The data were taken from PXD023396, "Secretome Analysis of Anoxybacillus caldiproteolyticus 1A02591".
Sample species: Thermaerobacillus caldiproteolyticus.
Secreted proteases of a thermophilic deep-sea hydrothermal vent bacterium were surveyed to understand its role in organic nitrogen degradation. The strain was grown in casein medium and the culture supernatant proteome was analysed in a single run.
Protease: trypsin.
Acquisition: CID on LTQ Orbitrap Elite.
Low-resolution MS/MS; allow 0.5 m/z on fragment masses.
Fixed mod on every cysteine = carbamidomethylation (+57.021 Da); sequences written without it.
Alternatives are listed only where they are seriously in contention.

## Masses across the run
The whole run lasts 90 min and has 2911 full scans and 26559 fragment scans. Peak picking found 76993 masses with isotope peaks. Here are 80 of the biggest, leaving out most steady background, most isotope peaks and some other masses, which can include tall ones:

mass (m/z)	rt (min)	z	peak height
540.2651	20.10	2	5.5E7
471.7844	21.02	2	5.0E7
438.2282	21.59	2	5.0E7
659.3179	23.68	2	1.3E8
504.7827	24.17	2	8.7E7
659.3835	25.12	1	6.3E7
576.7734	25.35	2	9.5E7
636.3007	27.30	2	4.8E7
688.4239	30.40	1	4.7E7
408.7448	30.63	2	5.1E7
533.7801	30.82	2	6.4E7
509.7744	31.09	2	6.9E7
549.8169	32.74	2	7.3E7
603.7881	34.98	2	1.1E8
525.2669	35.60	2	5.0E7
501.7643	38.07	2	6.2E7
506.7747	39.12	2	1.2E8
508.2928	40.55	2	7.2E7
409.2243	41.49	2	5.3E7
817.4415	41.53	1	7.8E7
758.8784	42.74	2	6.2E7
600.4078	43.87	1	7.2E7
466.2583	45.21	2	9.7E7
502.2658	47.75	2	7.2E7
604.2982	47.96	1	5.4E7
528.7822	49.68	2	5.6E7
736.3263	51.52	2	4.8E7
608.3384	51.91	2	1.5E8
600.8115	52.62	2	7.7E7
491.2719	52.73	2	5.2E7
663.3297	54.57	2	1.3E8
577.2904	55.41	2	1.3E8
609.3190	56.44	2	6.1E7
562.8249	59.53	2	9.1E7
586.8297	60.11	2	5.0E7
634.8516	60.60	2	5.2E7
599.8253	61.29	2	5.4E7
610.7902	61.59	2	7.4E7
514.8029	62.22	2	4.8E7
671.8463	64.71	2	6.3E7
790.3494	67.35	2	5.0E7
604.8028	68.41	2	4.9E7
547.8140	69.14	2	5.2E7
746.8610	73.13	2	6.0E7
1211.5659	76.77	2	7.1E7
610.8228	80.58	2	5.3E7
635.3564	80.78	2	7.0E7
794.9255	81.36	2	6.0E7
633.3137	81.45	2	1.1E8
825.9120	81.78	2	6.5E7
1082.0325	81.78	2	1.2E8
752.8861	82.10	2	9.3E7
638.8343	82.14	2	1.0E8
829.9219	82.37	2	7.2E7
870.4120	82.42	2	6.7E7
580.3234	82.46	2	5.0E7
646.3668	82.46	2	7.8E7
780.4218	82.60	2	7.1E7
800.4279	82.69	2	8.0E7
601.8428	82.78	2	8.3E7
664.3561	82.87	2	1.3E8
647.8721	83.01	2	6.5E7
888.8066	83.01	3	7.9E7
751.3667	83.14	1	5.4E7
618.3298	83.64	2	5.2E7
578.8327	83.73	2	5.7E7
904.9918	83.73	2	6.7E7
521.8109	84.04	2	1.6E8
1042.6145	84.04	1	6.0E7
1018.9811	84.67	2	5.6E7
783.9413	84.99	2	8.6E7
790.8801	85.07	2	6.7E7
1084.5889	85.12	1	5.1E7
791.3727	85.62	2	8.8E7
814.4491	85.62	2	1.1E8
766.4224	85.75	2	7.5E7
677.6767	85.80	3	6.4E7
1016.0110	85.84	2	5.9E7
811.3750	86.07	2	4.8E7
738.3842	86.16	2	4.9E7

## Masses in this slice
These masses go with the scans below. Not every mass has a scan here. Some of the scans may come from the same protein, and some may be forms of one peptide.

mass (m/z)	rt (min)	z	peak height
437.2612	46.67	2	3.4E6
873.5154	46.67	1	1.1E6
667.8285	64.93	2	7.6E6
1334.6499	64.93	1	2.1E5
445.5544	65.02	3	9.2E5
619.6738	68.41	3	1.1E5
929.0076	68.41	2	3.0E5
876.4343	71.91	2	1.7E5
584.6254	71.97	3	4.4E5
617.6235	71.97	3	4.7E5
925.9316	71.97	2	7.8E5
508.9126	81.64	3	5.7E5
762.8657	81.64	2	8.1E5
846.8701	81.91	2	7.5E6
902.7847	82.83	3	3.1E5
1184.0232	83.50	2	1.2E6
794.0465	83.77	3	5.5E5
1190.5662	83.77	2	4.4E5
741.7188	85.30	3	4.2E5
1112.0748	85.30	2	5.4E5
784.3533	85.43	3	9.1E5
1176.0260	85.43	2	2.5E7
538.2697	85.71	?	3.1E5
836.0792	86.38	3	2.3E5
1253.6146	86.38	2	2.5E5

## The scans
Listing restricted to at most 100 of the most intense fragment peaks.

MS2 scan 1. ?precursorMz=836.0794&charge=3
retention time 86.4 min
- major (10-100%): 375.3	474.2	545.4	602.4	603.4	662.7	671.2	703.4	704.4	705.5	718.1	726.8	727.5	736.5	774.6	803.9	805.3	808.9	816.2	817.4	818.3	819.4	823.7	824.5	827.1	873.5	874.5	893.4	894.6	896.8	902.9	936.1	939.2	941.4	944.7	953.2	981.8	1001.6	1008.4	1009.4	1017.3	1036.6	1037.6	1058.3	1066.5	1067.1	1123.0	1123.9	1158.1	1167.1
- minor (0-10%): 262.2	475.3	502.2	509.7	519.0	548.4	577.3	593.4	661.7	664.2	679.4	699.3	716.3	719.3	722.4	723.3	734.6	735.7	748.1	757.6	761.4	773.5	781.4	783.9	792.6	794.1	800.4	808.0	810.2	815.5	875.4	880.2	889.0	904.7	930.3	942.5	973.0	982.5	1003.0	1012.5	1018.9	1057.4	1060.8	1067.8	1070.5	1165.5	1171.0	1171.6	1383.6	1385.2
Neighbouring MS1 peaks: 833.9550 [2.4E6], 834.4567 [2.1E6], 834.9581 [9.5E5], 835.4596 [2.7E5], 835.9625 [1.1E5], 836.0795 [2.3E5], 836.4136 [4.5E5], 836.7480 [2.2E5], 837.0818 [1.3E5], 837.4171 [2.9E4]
Best hit: DFDHALEIANNTEYGLTGAVISR, confident
Source protein: 1-pyrroline-5-carboxylate dehydrogenase (rocA, A0A7V9ZA40, Thermaerobacillus caldiproteolyticus)
Assignments: 262.2 [y2 +SR]; 375.3 [y3 +I]; 474.2 [y4 +V]; 545.4 [y5 +A]; 602.4 [y6 +G]; 703.4 [y7 +T]; 873.5 [y9 +GL]; 1036.6 [y10 +Y]; 519.0 [y10++]; 1165.5 [y11 +E]; 748.1 [y14++ +NNT]; 699.3 [b6]; 941.4 [b8 +EI]; 1012.5 [b9 +A]; 817.4 [b14++]; 902.9 [b16++ +GL]; 953.2 [b17++ +T]; 1017.3 [b19++ +GA]; 1066.5 [b20++ +V]; 810.2 [b7-H2O]; 726.8 [b13-H2O++]; 893.4 [b16-H2O++]; 1057.4 [b20-H2O++]; 671.2 [b12++ or a6]; 1123.0 [b21++ or y21++]; 475.3 [y4 iso1]; 603.4 [y6 iso1]; 704.4 [y7 iso1]; 874.5 [y9 iso1]; 942.5 [b8 iso1]; 1037.6 [y10 iso1]

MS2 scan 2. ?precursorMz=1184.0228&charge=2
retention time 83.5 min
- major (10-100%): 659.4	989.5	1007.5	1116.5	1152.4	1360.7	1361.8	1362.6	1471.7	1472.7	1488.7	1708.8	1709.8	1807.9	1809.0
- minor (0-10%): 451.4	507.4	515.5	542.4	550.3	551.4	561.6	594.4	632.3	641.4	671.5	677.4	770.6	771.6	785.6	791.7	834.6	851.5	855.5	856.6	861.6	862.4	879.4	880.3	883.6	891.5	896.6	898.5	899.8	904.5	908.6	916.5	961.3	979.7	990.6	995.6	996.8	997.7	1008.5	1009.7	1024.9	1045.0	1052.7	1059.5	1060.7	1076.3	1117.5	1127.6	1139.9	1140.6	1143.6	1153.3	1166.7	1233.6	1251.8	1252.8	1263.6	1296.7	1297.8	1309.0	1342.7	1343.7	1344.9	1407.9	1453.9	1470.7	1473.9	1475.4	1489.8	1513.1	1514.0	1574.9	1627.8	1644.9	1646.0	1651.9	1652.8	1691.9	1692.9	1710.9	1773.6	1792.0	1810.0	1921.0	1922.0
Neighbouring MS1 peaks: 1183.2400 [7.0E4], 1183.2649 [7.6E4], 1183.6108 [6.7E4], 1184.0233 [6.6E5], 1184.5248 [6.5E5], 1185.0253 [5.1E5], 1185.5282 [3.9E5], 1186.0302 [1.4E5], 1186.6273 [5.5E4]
Best hit: GCTGAIVGYQPFGGFNM(ox)SGTDSK, confident
Source protein: 1-pyrroline-5-carboxylate dehydrogenase (rocA, A0A7V9ZA40, Thermaerobacillus caldiproteolyticus)
Assignments: 507.4 [y5]; 594.4 [y6 +S]; 855.5 [y8 +NM(ox)]; 1059.5 [y10 +GF]; 1116.5 [y11 +G]; 1263.6 [y12 +F]; 1360.7 [y13 +P]; 1488.7 [y14 +Q]; 1651.9 [y15 +Y]; 1708.8 [y16 +G]; 1807.9 [y17 +V]; 904.5 [y17++]; 1921.0 [y18 +I]; 659.4 [b7]; 879.4 [b9 +GY]; 1007.5 [b10 +Q]; 1342.7 [y13-H2O]; 1470.7 [y14-H2O]; 1471.7 [y14-NH3]; 542.4 [b6-H2O]; 641.4 [b7-H2O]; 861.6 [b9-H2O]; 989.5 [b10-H2O]; 1233.6 [b12-H2O]; 851.5 [a9]; 856.6 [y8 iso1]; 862.4 [b9-H2O iso1]; 880.3 [b9 iso1]; 1008.5 [b10 iso1]; 1060.7 [y10 iso1]; 1117.5 [y11 iso1]; 1361.8 [y13 iso1]; 1472.7 [y14-NH3 iso1]; 1489.8 [y14 iso1]; 1652.8 [y15 iso1]; 1709.8 [y16 iso1]; 1809.0 [y17 iso1]; 1922.0 [y18 iso1]

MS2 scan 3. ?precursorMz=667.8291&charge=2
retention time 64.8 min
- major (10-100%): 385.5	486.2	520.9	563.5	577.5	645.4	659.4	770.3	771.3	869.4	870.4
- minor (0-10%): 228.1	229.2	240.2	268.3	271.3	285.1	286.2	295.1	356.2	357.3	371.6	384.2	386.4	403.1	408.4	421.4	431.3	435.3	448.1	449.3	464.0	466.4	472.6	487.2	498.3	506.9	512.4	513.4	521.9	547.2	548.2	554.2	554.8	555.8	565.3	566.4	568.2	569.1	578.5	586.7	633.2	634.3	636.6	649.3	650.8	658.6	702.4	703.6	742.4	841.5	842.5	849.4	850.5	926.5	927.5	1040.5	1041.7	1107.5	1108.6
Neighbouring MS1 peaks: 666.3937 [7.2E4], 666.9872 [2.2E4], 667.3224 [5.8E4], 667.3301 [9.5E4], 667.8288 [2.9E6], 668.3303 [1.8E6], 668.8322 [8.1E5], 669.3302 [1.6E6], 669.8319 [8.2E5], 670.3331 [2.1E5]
Best hit: AREEFHVGNLY, confident
Source protein: 1-pyrroline-5-carboxylate dehydrogenase (rocA, A0A7V9ZA40, Thermaerobacillus caldiproteolyticus)
Assignments: 295.1 [y2 +LY]; 565.3 [y5 +VGN]; 702.4 [y6 +H]; 849.4 [y7 +F]; 228.1 [b2 +AR]; 486.2 [b4 +EE]; 633.2 [b5 +F]; 770.3 [b6 +H]; 869.4 [b7 +V]; 435.3 [b7++]; 926.5 [b8 +G]; 1040.5 [b9 +N]; 520.9 [b9++]; 577.5 [b10++ +L]; 448.1 [y4-H2O]; 548.2 [y5-NH3]; 487.2 [b4 iso1]; 566.4 [y5 iso1]; 634.3 [b5 iso1]; 771.3 [b6 iso1]; 850.5 [y7 iso1]; 870.4 [b7 iso1]; 927.5 [b8 iso1]; 1041.7 [b9 iso1]

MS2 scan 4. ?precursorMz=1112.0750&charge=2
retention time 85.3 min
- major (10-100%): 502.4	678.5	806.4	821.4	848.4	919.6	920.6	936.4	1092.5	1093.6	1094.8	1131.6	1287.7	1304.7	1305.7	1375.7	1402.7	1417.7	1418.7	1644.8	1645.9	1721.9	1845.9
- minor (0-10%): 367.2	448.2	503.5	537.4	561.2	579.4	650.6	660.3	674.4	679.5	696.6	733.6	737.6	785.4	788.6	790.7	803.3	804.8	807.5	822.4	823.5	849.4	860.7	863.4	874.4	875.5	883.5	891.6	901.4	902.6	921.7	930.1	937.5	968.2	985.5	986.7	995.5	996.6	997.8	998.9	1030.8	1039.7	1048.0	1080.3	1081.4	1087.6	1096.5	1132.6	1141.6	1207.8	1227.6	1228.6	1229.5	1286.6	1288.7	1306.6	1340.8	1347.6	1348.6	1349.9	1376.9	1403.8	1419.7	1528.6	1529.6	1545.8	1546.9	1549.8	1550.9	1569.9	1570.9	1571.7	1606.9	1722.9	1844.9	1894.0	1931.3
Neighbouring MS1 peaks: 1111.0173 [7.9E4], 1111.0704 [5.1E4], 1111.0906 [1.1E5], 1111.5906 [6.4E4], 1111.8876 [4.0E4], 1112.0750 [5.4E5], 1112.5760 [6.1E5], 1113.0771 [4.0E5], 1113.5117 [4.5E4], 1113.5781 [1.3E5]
Best hit: HAGISIVQIPDGVDFGDGNIAK, confident
Source protein: Mannitol-specific phosphotransferase enzyme IIA component (HNR31_002913, A0A7V9Z8X9, Thermaerobacillus caldiproteolyticus)
Assignments: 502.4 [y5]; 674.4 [y7 +GD]; 821.4 [y8 +F]; 936.4 [y9 +D]; 1092.5 [y11 +GV]; 1304.7 [y13 +PD]; 1417.7 [y14 +I]; 1545.8 [y15 +Q]; 1644.8 [y16 +V]; 1844.9 [y18 +SI]; 579.4 [b6]; 678.5 [b7 +V]; 806.4 [b8 +Q]; 919.6 [b9 +I]; 1131.6 [b11 +PD]; 1287.7 [b13 +GV]; 1402.7 [b14 +D]; 1549.8 [b15 +F]; 1606.9 [b16 +G]; 1721.9 [b17 +D]; 803.3 [y8-H2O]; 1286.6 [y13-H2O]; 448.2 [b5-H2O]; 660.3 [b7-H2O]; 788.6 [b8-H2O]; 901.4 [b9-H2O]; 902.6 [b9-NH3]; 891.6 [a9]; 503.5 [y5 iso1]; 679.5 [b7 iso1]; 807.5 [b8 iso1]; 822.4 [y8 iso1]; 920.6 [b9 iso1]; 937.5 [y9 iso1]; 1093.6 [y11 iso1]; 1132.6 [b11 iso1]; 1288.7 [b13 iso1]; 1305.7 [y13 iso1]; 1403.8 [b14 iso1]; 1418.7 [y14 iso1]; 1546.9 [y15 iso1]; 1645.9 [y16 iso1]; 1722.9 [b17 iso1]; 1845.9 [y18 iso1]

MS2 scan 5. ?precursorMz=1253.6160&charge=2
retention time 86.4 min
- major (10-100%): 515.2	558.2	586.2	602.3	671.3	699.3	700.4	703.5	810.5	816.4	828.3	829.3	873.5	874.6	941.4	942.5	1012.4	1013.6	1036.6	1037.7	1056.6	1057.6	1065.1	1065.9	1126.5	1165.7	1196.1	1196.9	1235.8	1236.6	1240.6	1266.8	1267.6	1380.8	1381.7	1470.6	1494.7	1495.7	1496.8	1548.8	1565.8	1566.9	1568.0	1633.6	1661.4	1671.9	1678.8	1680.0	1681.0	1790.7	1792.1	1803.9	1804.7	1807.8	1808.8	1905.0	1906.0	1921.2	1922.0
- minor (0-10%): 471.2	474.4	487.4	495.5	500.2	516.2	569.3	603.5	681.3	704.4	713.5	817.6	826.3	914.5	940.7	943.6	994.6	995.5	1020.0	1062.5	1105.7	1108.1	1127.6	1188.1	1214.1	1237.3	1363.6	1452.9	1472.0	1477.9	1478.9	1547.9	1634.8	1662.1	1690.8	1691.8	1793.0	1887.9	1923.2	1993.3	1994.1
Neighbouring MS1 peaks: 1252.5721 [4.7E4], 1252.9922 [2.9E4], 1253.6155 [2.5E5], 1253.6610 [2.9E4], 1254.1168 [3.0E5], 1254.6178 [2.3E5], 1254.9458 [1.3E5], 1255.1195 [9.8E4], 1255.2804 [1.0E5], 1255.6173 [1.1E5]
Same neutral mass as scan 1, in a different charge state and at about the same time. The peaks in common include scan 1's b8, b9, y4, y6, y7, y9, y10 and y11.
Best hit: DFDHALEIANNTEYGLTGAVISR, confident
Source protein: 1-pyrroline-5-carboxylate dehydrogenase (rocA, A0A7V9ZA40, Thermaerobacillus caldiproteolyticus)
Assignments: 474.4 [y4]; 602.3 [y6 +GA]; 703.5 [y7 +T]; 816.4 [y8 +L]; 873.5 [y9 +G]; 1036.6 [y10 +Y]; 1165.7 [y11 +E]; 1266.8 [y12 +T]; 1380.8 [y13 +N]; 1494.7 [y14 +N]; 1565.8 [y15 +A]; 1678.8 [y16 +I]; 1807.8 [y17 +E]; 1921.2 [y18 +L]; 1065.1 [y20++ +HA]; 1196.1 [y22++ +FD]; 515.2 [b4]; 586.2 [b5 +A]; 699.3 [b6 +L]; 828.3 [b7 +E]; 941.4 [b8 +I]; 1012.4 [b9 +A]; 1126.5 [b10 +N]; 1240.6 [b11 +N]; 1470.6 [b13 +TE]; 1633.6 [b14 +Y]; 1690.8 [b15 +G]; 1803.9 [b16 +L]; 1905.0 [b17 +T]; 1363.6 [y13-NH3]; 681.3 [b6-H2O]; 994.6 [b9-H2O]; 1887.9 [b17-NH3]; 558.2 [a5]; 671.3 [a6]; 700.4 [b6 iso1]; 704.4 [y7 iso1]; 829.3 [b7 iso1]; 874.6 [y9 iso1]; 942.5 [b8 iso1]; 1013.6 [b9 iso1]; 1037.7 [y10 iso1]; 1127.6 [b10 iso1]; 1495.7 [y14 iso1]; 1566.9 [y15 iso1]; 1634.8 [b14 iso1]; 1691.8 [b15 iso1]; 1804.7 [b16 iso1]; 1808.8 [y17 iso1]; 1906.0 [b17 iso1]

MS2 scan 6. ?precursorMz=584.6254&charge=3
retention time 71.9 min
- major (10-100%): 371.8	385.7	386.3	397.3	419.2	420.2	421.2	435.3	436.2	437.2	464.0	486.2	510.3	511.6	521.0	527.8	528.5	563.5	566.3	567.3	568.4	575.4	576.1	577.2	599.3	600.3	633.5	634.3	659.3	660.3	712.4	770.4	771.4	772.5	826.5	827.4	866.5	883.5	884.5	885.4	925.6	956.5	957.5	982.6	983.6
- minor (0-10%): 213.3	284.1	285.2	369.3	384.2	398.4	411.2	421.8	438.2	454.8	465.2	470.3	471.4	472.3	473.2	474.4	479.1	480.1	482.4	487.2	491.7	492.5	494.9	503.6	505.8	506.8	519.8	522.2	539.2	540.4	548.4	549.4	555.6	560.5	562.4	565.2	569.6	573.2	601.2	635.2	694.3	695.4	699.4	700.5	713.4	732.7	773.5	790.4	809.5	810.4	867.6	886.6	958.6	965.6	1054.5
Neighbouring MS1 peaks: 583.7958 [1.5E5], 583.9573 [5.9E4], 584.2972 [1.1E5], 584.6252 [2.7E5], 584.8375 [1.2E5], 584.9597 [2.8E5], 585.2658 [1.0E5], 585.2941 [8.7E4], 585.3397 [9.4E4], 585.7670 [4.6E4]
Against scan 3, this peptide measures about 417.21 Da heavier. Shared peaks include that scan's b4, b6, b7++, b9++ and b10++. Shifted by that mass: scan 3's y2 to 712.4 (y5 here), y5 to 982.6 (y8 here).
Best hit: AREEFHVGNLYFNR, confident
Source protein: 1-pyrroline-5-carboxylate dehydrogenase (rocA, A0A7V9ZA40, Thermaerobacillus caldiproteolyticus)
Assignments: 436.2 [y3 +FNR]; 599.3 [y4 +Y]; 712.4 [y5 +L]; 826.5 [y6 +N]; 883.5 [y7 +G]; 982.6 [y8 +V]; 486.2 [b4]; 770.4 [b6 +FH]; 385.7 [b6++]; 435.3 [b7++ +V]; 464.0 [b8++ +G]; 521.0 [b9++ +N]; 577.2 [b10++ +L]; 659.3 [b11++ +Y]; 419.2 [y3-NH3]; 695.4 [y5-NH3]; 866.5 [y7-NH3]; 487.2 [b4 iso1]; 600.3 [y4 iso1]; 713.4 [y5 iso1]; 771.4 [b6 iso1]; 827.4 [y6 iso1]; 867.6 [y7-NH3 iso1]; 884.5 [y7 iso1]; 983.6 [y8 iso1]

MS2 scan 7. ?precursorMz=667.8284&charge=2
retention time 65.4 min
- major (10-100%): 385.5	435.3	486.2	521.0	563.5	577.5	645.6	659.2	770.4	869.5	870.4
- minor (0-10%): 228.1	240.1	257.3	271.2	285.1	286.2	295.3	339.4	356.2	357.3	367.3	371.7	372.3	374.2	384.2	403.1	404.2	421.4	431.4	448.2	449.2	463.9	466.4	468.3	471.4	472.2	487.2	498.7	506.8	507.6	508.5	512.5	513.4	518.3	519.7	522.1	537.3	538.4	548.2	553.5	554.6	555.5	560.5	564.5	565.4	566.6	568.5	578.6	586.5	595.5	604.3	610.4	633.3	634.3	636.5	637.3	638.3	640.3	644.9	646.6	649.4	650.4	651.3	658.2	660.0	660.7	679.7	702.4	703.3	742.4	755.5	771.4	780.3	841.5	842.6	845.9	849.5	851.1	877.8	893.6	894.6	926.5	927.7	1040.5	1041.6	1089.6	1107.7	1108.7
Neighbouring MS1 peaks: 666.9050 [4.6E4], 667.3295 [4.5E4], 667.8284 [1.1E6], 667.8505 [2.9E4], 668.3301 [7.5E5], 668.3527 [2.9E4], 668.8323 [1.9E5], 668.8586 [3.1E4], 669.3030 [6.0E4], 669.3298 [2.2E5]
The same precursor as scan 3. The peaks in common include scan 3's b8, b9, b9++, b10++, y2, y5, y6 and y7.
Best hit: AREEFHVGNLY, confident
Source protein: 1-pyrroline-5-carboxylate dehydrogenase (rocA, A0A7V9ZA40, Thermaerobacillus caldiproteolyticus)
Assignments: 295.3 [y2 +LY]; 466.4 [y4 +GN]; 565.4 [y5 +V]; 702.4 [y6 +H]; 849.5 [y7 +F]; 357.3 [b3 +ARE]; 486.2 [b4 +E]; 633.3 [b5 +F]; 770.4 [b6 +H]; 869.5 [b7 +V]; 435.3 [b7++]; 926.5 [b8 +G]; 1040.5 [b9 +N]; 521.0 [b9++]; 577.5 [b10++ +L]; 448.2 [y4-H2O]; 548.2 [y5-NH3]; 659.2 [precursor-H2O++]; 487.2 [b4 iso1]; 634.3 [b5 iso1]; 703.3 [y6 iso1]; 771.4 [b6 iso1]; 870.4 [b7 iso1]; 1041.6 [b9 iso1]

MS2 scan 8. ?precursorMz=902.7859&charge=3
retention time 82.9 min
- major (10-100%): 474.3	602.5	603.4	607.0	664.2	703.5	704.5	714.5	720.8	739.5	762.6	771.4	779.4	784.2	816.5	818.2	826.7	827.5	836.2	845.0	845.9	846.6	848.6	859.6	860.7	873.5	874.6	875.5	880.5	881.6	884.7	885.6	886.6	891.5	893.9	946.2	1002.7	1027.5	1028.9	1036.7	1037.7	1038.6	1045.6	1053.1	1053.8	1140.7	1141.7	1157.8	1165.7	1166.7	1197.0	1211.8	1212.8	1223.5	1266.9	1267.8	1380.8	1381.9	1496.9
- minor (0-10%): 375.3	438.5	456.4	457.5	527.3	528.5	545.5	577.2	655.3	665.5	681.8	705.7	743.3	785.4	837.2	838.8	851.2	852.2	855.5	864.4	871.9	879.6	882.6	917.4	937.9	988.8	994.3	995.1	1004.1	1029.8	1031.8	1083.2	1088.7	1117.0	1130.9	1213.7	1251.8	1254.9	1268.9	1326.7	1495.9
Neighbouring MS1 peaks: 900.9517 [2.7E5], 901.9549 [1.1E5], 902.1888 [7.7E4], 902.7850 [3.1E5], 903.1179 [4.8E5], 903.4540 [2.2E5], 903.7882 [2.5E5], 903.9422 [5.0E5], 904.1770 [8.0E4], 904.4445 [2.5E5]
Relative to scan 5, this peptide measures about 200.12 Da heavier. Shared peaks include that scan's y4, y6, y7, y8, y9, y10, y11 and y13. Shifted by that mass: that scan's b10 to 1326.7 (b12 here).
Best hit: AKDFDHALEIAN(deam)NTEYGLTGAVISR, likely; else AKDFDHALEIANN(deam)TEYGLTGAVISR, unlikely
Source protein: 1-pyrroline-5-carboxylate dehydrogenase (rocA, A0A7V9ZA40, Thermaerobacillus caldiproteolyticus)
Assignments, assuming the first: 375.3 [y3 +ISR]; 474.3 [y4 +V]; 545.5 [y5 +A]; 602.5 [y6 +G]; 703.5 [y7 +T]; 816.5 [y8 +L]; 873.5 [y9 +G]; 1036.7 [y10 +Y]; 1165.7 [y11 +E]; 1380.8 [y13 +NT]; 1495.9 [y14 +N(deam)]; 784.2 [y15++ +A]; 714.5 [b6]; 1027.5 [b9 +ALE]; 1140.7 [b10 +I]; 1211.8 [b11 +A]; 1326.7 [b12 +N(deam)]; 664.2 [b12++]; 771.4 [b14++ +NT]; 836.2 [b15++ +E]; 917.4 [b16++ +Y]; 946.2 [b17++ +G]; 1002.7 [b18++ +L]; 1053.1 [b19++ +T]; 1117.0 [b21++ +GA]; 1166.7 [b22++ +V]; 1223.5 [b23++ +I]; 456.4 [y4-H2O]; 528.5 [y5-NH3]; 855.5 [y9-H2O]; 681.8 [y13-H2O++]; 762.6 [b14-H2O++]; 1157.8 [b22-H2O++]; 1266.9 [b24++ or y12]; 603.4 [y6 iso1]; 704.5 [y7 iso1]; 874.6 [y9 iso1]; 1037.7 [y10 iso1]; 1141.7 [b10 iso1]; 1212.8 [b11 iso1]; 1496.9 [y14 iso1]

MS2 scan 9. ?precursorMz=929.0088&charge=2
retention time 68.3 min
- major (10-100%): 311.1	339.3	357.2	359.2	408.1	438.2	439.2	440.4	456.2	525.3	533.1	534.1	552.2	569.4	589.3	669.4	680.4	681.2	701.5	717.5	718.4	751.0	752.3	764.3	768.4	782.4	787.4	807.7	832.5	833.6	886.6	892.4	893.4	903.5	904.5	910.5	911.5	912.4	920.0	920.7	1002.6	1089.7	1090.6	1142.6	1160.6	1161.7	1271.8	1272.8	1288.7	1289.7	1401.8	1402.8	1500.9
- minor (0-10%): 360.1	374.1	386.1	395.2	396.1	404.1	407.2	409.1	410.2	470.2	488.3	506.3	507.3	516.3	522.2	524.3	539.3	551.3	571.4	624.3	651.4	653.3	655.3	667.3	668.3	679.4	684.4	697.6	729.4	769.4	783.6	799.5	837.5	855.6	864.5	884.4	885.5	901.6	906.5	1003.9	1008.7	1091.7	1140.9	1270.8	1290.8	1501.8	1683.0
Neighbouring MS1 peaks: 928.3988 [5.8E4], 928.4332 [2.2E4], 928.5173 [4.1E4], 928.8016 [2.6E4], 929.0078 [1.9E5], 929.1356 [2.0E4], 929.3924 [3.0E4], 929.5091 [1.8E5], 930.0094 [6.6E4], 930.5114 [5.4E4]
Best hit: ENIVLQASVADKTEAIR, confident
Source protein: Mannitol-specific phosphotransferase enzyme IIA component (HNR31_002913, A0A7V9Z8X9, Thermaerobacillus caldiproteolyticus)
Assignments: 359.2 [y3 +AIR]; 488.3 [y4 +E]; 589.3 [y5 +T]; 717.5 [y6 +K]; 832.5 [y7 +D]; 903.5 [y8 +A]; 1002.6 [y9 +V]; 1089.7 [y10 +S]; 1160.6 [y11 +A]; 1288.7 [y12 +Q]; 1401.8 [y13 +L]; 701.5 [y13++]; 1500.9 [y14 +V]; 751.0 [y14++]; 807.7 [y15++ +I]; 864.5 [y16++ +N]; 357.2 [b3 +ENI]; 456.2 [b4 +V]; 569.4 [b5 +L]; 697.6 [b6 +Q]; 768.4 [b7 +A]; 855.6 [b8 +S]; 1683.0 [b16]; 571.4 [y5-H2O]; 885.5 [y8-H2O]; 1142.6 [y11-H2O]; 1270.8 [y12-H2O]; 339.3 [b3-H2O]; 438.2 [b4-H2O]; 551.3 [b5-H2O]; 679.4 [b6-H2O]; 680.4 [b6-NH3]; 837.5 [b8-H2O]; 669.4 [a6]; 920.0 [precursor-H2O++]; 718.4 [y6 iso1]; 769.4 [b7 iso1]; 833.6 [y7 iso1]; 904.5 [y8 iso1]; 1090.6 [y10 iso1]; 1161.7 [y11 iso1]; 1289.7 [y12 iso1]; 1402.8 [y13 iso1]; 1501.8 [y14 iso1]

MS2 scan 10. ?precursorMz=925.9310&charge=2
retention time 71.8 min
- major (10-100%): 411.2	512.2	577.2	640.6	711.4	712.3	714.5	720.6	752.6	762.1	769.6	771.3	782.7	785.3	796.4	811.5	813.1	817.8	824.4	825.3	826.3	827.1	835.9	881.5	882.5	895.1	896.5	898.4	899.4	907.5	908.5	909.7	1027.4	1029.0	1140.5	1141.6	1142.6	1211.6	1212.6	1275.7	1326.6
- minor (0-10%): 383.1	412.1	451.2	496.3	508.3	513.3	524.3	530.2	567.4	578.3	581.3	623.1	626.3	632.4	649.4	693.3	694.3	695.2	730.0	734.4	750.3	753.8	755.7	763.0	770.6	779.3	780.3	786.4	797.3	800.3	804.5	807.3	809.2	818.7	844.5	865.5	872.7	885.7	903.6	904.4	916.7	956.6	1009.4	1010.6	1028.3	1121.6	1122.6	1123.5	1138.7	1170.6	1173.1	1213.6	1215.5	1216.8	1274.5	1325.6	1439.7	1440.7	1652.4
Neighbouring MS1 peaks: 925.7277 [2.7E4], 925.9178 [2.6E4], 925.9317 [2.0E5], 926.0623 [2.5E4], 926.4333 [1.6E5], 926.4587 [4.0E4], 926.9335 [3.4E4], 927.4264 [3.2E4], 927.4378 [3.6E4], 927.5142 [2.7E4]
Best hit: AKDFDHALEIANNTEY, confident
Source protein: 1-pyrroline-5-carboxylate dehydrogenase (rocA, A0A7V9ZA40, Thermaerobacillus caldiproteolyticus)
Assignments: 412.1 [y3 +TEY]; 824.4 [y7]; 1274.5 [y11]; 577.2 [b5]; 785.3 [b7 +HA]; 898.4 [b8 +L]; 1027.4 [b9 +E]; 1140.5 [b10 +I]; 1211.6 [b11 +A]; 1325.6 [b12 +N]; 1439.7 [b13 +N]; 720.6 [b13++]; 771.3 [b14++ +T]; 693.3 [y6-H2O]; 807.3 [y7-NH3]; 1009.4 [b9-H2O]; 1122.6 [b10-H2O]; 711.4 [y6 or b13-H2O++]; 881.5 [y15-H2O++ or b8-NH3]; 916.7 [precursor-H2O++]; 786.4 [b7 iso1]; 899.4 [b8 iso1]; 1028.3 [b9 iso1]; 1141.6 [b10 iso1]; 1212.6 [b11 iso1]

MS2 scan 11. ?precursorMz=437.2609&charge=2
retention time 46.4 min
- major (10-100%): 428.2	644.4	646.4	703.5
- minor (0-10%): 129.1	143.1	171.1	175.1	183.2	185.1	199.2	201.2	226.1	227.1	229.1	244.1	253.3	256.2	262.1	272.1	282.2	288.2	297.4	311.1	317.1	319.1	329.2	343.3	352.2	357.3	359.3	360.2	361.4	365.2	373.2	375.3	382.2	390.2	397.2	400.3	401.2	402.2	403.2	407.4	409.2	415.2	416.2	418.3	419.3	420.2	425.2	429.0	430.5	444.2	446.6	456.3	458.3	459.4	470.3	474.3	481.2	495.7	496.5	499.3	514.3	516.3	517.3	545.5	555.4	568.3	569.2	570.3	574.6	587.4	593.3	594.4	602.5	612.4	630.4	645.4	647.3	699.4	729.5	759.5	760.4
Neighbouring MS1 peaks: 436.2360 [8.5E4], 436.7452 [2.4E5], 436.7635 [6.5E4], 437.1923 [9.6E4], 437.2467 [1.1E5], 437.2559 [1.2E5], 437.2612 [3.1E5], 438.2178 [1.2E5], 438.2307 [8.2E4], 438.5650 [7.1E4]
Relative to scan 1, the neutral mass is about 1632.71 Da lighter. Shared peaks include that scan's y2, y3, y4, y5, y6 and y7.
Best hit: GLTGAVISR, confident
Source protein: 1-pyrroline-5-carboxylate dehydrogenase (rocA, A0A7V9ZA40, Thermaerobacillus caldiproteolyticus)
Assignments: 175.1 [y1 +R]; 262.1 [y2 +S]; 375.3 [y3 +I]; 474.3 [y4 +V]; 545.5 [y5 +A]; 602.5 [y6 +G]; 703.5 [y7 +T]; 171.1 [b2 +GL]; 272.1 [b3 +T]; 329.2 [b4 +G]; 400.3 [b5 +A]; 499.3 [b6 +V]; 612.4 [b7 +I]; 357.3 [y3-H2O]; 456.3 [y4-H2O]; 428.2 [precursor-H2O++]; 401.2 [b5 iso1]

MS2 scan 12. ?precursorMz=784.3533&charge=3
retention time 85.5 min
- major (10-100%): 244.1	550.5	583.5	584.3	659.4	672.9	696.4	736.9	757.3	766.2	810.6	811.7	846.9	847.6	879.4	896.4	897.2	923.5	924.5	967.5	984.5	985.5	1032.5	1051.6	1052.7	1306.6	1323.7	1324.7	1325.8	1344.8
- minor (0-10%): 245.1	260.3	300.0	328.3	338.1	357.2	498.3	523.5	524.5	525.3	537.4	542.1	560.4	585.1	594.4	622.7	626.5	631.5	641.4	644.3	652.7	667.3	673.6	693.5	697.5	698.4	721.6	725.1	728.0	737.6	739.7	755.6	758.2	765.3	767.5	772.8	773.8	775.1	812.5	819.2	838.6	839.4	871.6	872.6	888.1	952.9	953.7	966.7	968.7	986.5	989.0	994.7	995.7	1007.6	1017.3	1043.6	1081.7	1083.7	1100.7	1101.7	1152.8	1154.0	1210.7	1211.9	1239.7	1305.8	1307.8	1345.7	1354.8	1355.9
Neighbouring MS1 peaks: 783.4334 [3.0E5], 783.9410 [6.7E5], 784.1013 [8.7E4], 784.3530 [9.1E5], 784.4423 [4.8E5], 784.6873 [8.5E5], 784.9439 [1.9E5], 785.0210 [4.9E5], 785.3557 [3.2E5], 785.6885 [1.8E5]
Compared with scan 2, the neutral mass is about 15.99 Da lighter. Shared peaks include scan 2's b7, b10 and y6. Shifted by that mass, divided by the ion's charge: that scan's y8 to 839.4, y13 to 1344.8, y17++ to 896.4.
Best hit: GCTGAIVGYQPFGGFNMSGTDSK, confident
Source protein: 1-pyrroline-5-carboxylate dehydrogenase (rocA, A0A7V9ZA40, Thermaerobacillus caldiproteolyticus)
Assignments: 594.4 [y6]; 839.4 [y8 +NM]; 1344.8 [y13]; 672.9 [y13++]; 736.9 [y14++ +Q]; 846.9 [y16++ +GY]; 896.4 [y17++ +V]; 952.9 [y18++ +I]; 560.4 [b6]; 659.4 [b7 +V]; 1007.6 [b10 +GYQ]; 757.3 [b15++]; 641.4 [b7-H2O]; 698.4 [b8-H2O]; 879.4 [b9 or b17++]; 1345.7 [y13 iso1]

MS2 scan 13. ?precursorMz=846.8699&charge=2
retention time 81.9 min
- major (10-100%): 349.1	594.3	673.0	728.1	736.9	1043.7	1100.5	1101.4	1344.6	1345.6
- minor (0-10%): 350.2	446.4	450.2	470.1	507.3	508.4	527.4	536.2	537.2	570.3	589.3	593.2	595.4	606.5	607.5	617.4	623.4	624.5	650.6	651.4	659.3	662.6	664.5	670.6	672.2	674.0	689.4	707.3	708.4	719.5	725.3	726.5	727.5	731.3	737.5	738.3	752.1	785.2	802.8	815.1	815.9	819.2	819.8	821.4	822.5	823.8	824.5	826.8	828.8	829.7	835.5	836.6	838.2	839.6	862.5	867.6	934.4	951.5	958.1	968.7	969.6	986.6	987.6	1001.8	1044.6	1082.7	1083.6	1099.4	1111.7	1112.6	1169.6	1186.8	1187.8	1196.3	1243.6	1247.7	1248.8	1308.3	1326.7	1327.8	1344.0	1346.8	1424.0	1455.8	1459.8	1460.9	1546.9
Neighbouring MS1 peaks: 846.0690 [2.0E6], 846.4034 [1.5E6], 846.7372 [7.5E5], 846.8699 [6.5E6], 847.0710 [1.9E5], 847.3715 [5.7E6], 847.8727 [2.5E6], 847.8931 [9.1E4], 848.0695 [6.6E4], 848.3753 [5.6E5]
Compared with scan 12, this peptide measures about 658.31 Da lighter. Shared peaks include scan 12's y6, y13, y13++ and y14++.
Best hit: GYQPFGGFNMSGTDSK, confident
Source protein: 1-pyrroline-5-carboxylate dehydrogenase (rocA, A0A7V9ZA40, Thermaerobacillus caldiproteolyticus)
Assignments: 507.3 [y5]; 594.3 [y6 +S]; 725.3 [y7 +M]; 986.6 [y9 +FN]; 1043.7 [y10 +G]; 1100.5 [y11 +G]; 1247.7 [y12 +F]; 624.5 [y12++]; 1344.6 [y13 +P]; 673.0 [y13++]; 736.9 [y14++ +Q]; 446.4 [b4]; 593.2 [b5 +F]; 1099.4 [b10]; 821.4 [y8-H2O]; 822.5 [y8-NH3]; 1083.6 [y11-NH3]; 728.1 [y14-H2O++]; 349.1 [y3 or b3]; 595.4 [y6 iso1]; 726.5 [y7 iso1]; 987.6 [y9 iso1]; 1044.6 [y10 iso1]; 1101.4 [y11 iso1]; 1248.8 [y12 iso1]; 1345.6 [y13 iso1]

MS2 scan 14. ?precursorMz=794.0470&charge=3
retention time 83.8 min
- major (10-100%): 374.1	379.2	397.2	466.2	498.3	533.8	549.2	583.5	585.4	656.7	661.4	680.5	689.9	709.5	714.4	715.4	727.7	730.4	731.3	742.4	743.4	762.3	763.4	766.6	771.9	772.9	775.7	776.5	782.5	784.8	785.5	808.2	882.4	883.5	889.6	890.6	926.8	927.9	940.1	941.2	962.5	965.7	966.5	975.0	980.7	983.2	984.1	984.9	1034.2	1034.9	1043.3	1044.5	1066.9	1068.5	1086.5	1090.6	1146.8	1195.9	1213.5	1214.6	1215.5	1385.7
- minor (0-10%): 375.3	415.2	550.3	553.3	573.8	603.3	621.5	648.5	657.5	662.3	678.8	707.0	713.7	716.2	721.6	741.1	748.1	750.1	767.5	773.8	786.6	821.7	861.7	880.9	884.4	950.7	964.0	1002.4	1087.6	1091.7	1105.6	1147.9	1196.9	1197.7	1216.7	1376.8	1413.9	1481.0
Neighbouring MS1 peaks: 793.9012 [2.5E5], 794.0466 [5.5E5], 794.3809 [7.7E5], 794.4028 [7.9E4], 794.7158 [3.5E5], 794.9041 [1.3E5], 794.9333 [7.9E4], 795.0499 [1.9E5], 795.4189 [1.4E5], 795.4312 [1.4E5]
Best hit: EALTSTYMGNFVAIPHGTEDAR, confident
Source protein: Mannitol-specific phosphotransferase enzyme IIA component (HNR31_002913, A0A7V9Z8X9, Thermaerobacillus caldiproteolyticus)
Assignments: 785.5 [y7]; 882.4 [y8 +P]; 583.5 [y11++ +VAI]; 742.4 [y14++ +GNF]; 808.2 [y15++ +M]; 889.6 [y16++ +Y]; 940.1 [y17++ +T]; 1034.2 [y19++ +TS]; 1090.6 [y20++ +L]; 415.2 [b4]; 603.3 [b6 +ST]; 1068.5 [b10]; 1385.7 [b13 +FVA]; 750.1 [b14++ +I]; 397.2 [b4-H2O]; 741.1 [b14-H2O++]; 786.6 [y7 iso1]; 883.5 [y8 iso1]

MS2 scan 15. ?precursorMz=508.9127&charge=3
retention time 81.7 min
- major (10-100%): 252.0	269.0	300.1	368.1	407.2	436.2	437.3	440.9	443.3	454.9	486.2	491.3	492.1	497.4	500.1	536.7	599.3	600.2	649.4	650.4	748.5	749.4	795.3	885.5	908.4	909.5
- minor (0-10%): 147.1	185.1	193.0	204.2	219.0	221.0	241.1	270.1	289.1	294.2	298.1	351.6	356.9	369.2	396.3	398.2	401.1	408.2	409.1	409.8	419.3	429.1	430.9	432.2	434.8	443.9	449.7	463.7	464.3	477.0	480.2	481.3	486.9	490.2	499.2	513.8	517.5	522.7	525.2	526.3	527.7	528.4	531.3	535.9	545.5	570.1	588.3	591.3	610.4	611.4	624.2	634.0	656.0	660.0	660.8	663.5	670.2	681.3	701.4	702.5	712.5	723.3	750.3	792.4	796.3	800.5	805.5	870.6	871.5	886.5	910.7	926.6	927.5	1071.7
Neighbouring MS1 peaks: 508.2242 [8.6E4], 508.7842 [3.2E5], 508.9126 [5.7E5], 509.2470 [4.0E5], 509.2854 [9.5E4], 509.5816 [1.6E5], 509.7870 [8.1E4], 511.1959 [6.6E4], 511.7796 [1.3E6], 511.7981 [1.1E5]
Relative to scan 6, the neutral mass is about 227.14 Da lighter. Recurring here: scan 6's y3, y4 and y5. Moved by the same mass, divided by the ion's charge: scan 6's b9++ to 407.2 (b7++ here).
Best hit: EEFHVGNLYFNR, confident
Source protein: 1-pyrroline-5-carboxylate dehydrogenase (rocA, A0A7V9ZA40, Thermaerobacillus caldiproteolyticus)
Assignments: 289.1 [y2 +NR]; 436.2 [y3 +F]; 599.3 [y4 +Y]; 300.1 [y4++]; 712.5 [y5 +L]; 634.0 [y10++]; 407.2 [b7++]; 241.1 [b2-H2O]; 795.3 [b7-H2O]; 454.9 [b8-H2O++]; 536.7 [b9-NH3++ or b9-H2O++]; 437.3 [y3 iso1]; 600.2 [y4 iso1]; 796.3 [b7-H2O iso1]

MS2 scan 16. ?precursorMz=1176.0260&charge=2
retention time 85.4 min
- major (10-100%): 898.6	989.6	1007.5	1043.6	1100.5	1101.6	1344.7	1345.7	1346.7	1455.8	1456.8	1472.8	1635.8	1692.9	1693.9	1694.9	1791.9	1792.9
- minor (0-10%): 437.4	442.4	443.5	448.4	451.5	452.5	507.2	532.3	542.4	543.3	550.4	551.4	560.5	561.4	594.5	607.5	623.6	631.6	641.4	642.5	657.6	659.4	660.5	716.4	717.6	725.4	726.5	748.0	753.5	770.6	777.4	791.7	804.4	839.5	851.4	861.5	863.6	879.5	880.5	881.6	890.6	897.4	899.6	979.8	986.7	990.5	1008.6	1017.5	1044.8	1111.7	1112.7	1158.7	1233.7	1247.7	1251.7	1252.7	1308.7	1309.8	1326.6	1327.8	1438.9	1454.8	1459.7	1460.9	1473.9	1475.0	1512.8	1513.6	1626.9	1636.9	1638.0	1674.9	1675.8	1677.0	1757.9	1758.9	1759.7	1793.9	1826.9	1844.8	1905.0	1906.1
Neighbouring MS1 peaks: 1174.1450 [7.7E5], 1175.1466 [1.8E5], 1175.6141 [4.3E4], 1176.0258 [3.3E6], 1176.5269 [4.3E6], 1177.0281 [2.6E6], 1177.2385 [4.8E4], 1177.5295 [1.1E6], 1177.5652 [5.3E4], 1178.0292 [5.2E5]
The same neutral mass as scan 12, in a different charge state and at about the same time. Shared peaks include scan 12's b6, b7, b10, y6, y8 and y13.
Best hit: GCTGAIVGYQPFGGFNMSGTDSK, confident
Source protein: 1-pyrroline-5-carboxylate dehydrogenase (rocA, A0A7V9ZA40, Thermaerobacillus caldiproteolyticus)
Assignments: 507.2 [y5]; 594.5 [y6 +S]; 725.4 [y7 +M]; 839.5 [y8 +N]; 1043.6 [y10 +GF]; 1100.5 [y11 +G]; 1247.7 [y12 +F]; 1344.7 [y13 +P]; 1472.8 [y14 +Q]; 1635.8 [y15 +Y]; 1692.9 [y16 +G]; 1791.9 [y17 +V]; 1905.0 [y18 +I]; 560.5 [b6]; 659.4 [b7 +V]; 716.4 [b8 +G]; 879.5 [b9 +Y]; 1007.5 [b10 +Q]; 1251.7 [b12 +PF]; 1308.7 [b13 +G]; 1512.8 [b15 +GF]; 1626.9 [b16 +N]; 1757.9 [b17 +M]; 1844.8 [b18 +S]; 1326.6 [y13-H2O]; 1454.8 [y14-H2O]; 1455.8 [y14-NH3]; 1674.9 [y16-H2O]; 542.4 [b6-H2O]; 641.4 [b7-H2O]; 861.5 [b9-H2O]; 989.6 [b10-H2O]; 1233.7 [b12-H2O]; 1826.9 [b18-H2O]; 532.3 [a6]; 851.4 [a9]; 642.5 [b7-H2O iso1]; 660.5 [b7 iso1]; 880.5 [b9 iso1]; 1008.6 [b10 iso1]; 1044.8 [y10 iso1]; 1101.6 [y11 iso1]; 1252.7 [b12 iso1]; 1309.8 [b13 iso1]; 1345.7 [y13 iso1]; 1456.8 [y14-NH3 iso1]; 1473.9 [y14 iso1]; 1636.9 [y15 iso1]; 1693.9 [y16 iso1]; 1758.9 [b17 iso1]; 1792.9 [y17 iso1]; 1906.1 [y18 iso1]

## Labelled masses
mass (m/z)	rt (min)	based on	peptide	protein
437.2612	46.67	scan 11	GLTGAVISR	rocA
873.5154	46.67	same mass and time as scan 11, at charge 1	GLTGAVISR	rocA
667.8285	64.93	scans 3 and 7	AREEFHVGNLY	rocA
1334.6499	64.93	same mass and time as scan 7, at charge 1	AREEFHVGNLY	rocA
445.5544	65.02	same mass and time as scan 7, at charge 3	AREEFHVGNLY	rocA
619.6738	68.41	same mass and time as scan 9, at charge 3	ENIVLQASVADKTEAIR	Mannitol-specific phosphotransferase enzyme IIA component (A0A7V9Z8X9)
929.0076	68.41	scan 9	ENIVLQASVADKTEAIR	Mannitol-specific phosphotransferase enzyme IIA component (A0A7V9Z8X9)
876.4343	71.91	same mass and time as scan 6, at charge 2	AREEFHVGNLYFNR	rocA
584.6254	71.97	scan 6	AREEFHVGNLYFNR	rocA
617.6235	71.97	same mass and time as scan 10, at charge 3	AKDFDHALEIANNTEY	rocA
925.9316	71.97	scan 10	AKDFDHALEIANNTEY	rocA
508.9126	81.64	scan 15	EEFHVGNLYFNR	rocA
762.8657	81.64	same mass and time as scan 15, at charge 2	EEFHVGNLYFNR	rocA
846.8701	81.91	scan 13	GYQPFGGFNMSGTDSK	rocA
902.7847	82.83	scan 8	AKDFDHALEIAN(deam)NTEYGLTGAVISR (site uncertain)	rocA
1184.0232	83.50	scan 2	GCTGAIVGYQPFGGFNM(ox)SGTDSK	rocA
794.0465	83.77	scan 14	EALTSTYMGNFVAIPHGTEDAR	Mannitol-specific phosphotransferase enzyme IIA component (A0A7V9Z8X9)
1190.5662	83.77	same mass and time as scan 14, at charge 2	EALTSTYMGNFVAIPHGTEDAR	Mannitol-specific phosphotransferase enzyme IIA component (A0A7V9Z8X9)
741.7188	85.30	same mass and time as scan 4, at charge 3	HAGISIVQIPDGVDFGDGNIAK	Mannitol-specific phosphotransferase enzyme IIA component (A0A7V9Z8X9)
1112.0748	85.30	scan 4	HAGISIVQIPDGVDFGDGNIAK	Mannitol-specific phosphotransferase enzyme IIA component (A0A7V9Z8X9)
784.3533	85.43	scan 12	GCTGAIVGYQPFGGFNMSGTDSK	rocA
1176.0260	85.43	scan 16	GCTGAIVGYQPFGGFNMSGTDSK	rocA
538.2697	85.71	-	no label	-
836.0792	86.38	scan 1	DFDHALEIANNTEYGLTGAVISR	rocA
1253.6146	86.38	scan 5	DFDHALEIANNTEYGLTGAVISR	rocA

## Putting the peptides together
- Scans 1, 2, 3, 5, 6, 7, 8, 10, 11, 12, 13, 15 and 16: 9 peptides of 1-pyrroline-5-carboxylate dehydrogenase (rocA, A0A7V9ZA40, Thermaerobacillus caldiproteolyticus). These scans cover residues 427-451 and 459-495 of its 515 residues.
- Scans 4, 9 and 14: 3 peptides of Mannitol-specific phosphotransferase enzyme IIA component (HNR31_002913, A0A7V9Z8X9, Thermaerobacillus caldiproteolyticus). These scans cover residues 9-25, 49-70 and 75-96 of its 145 residues.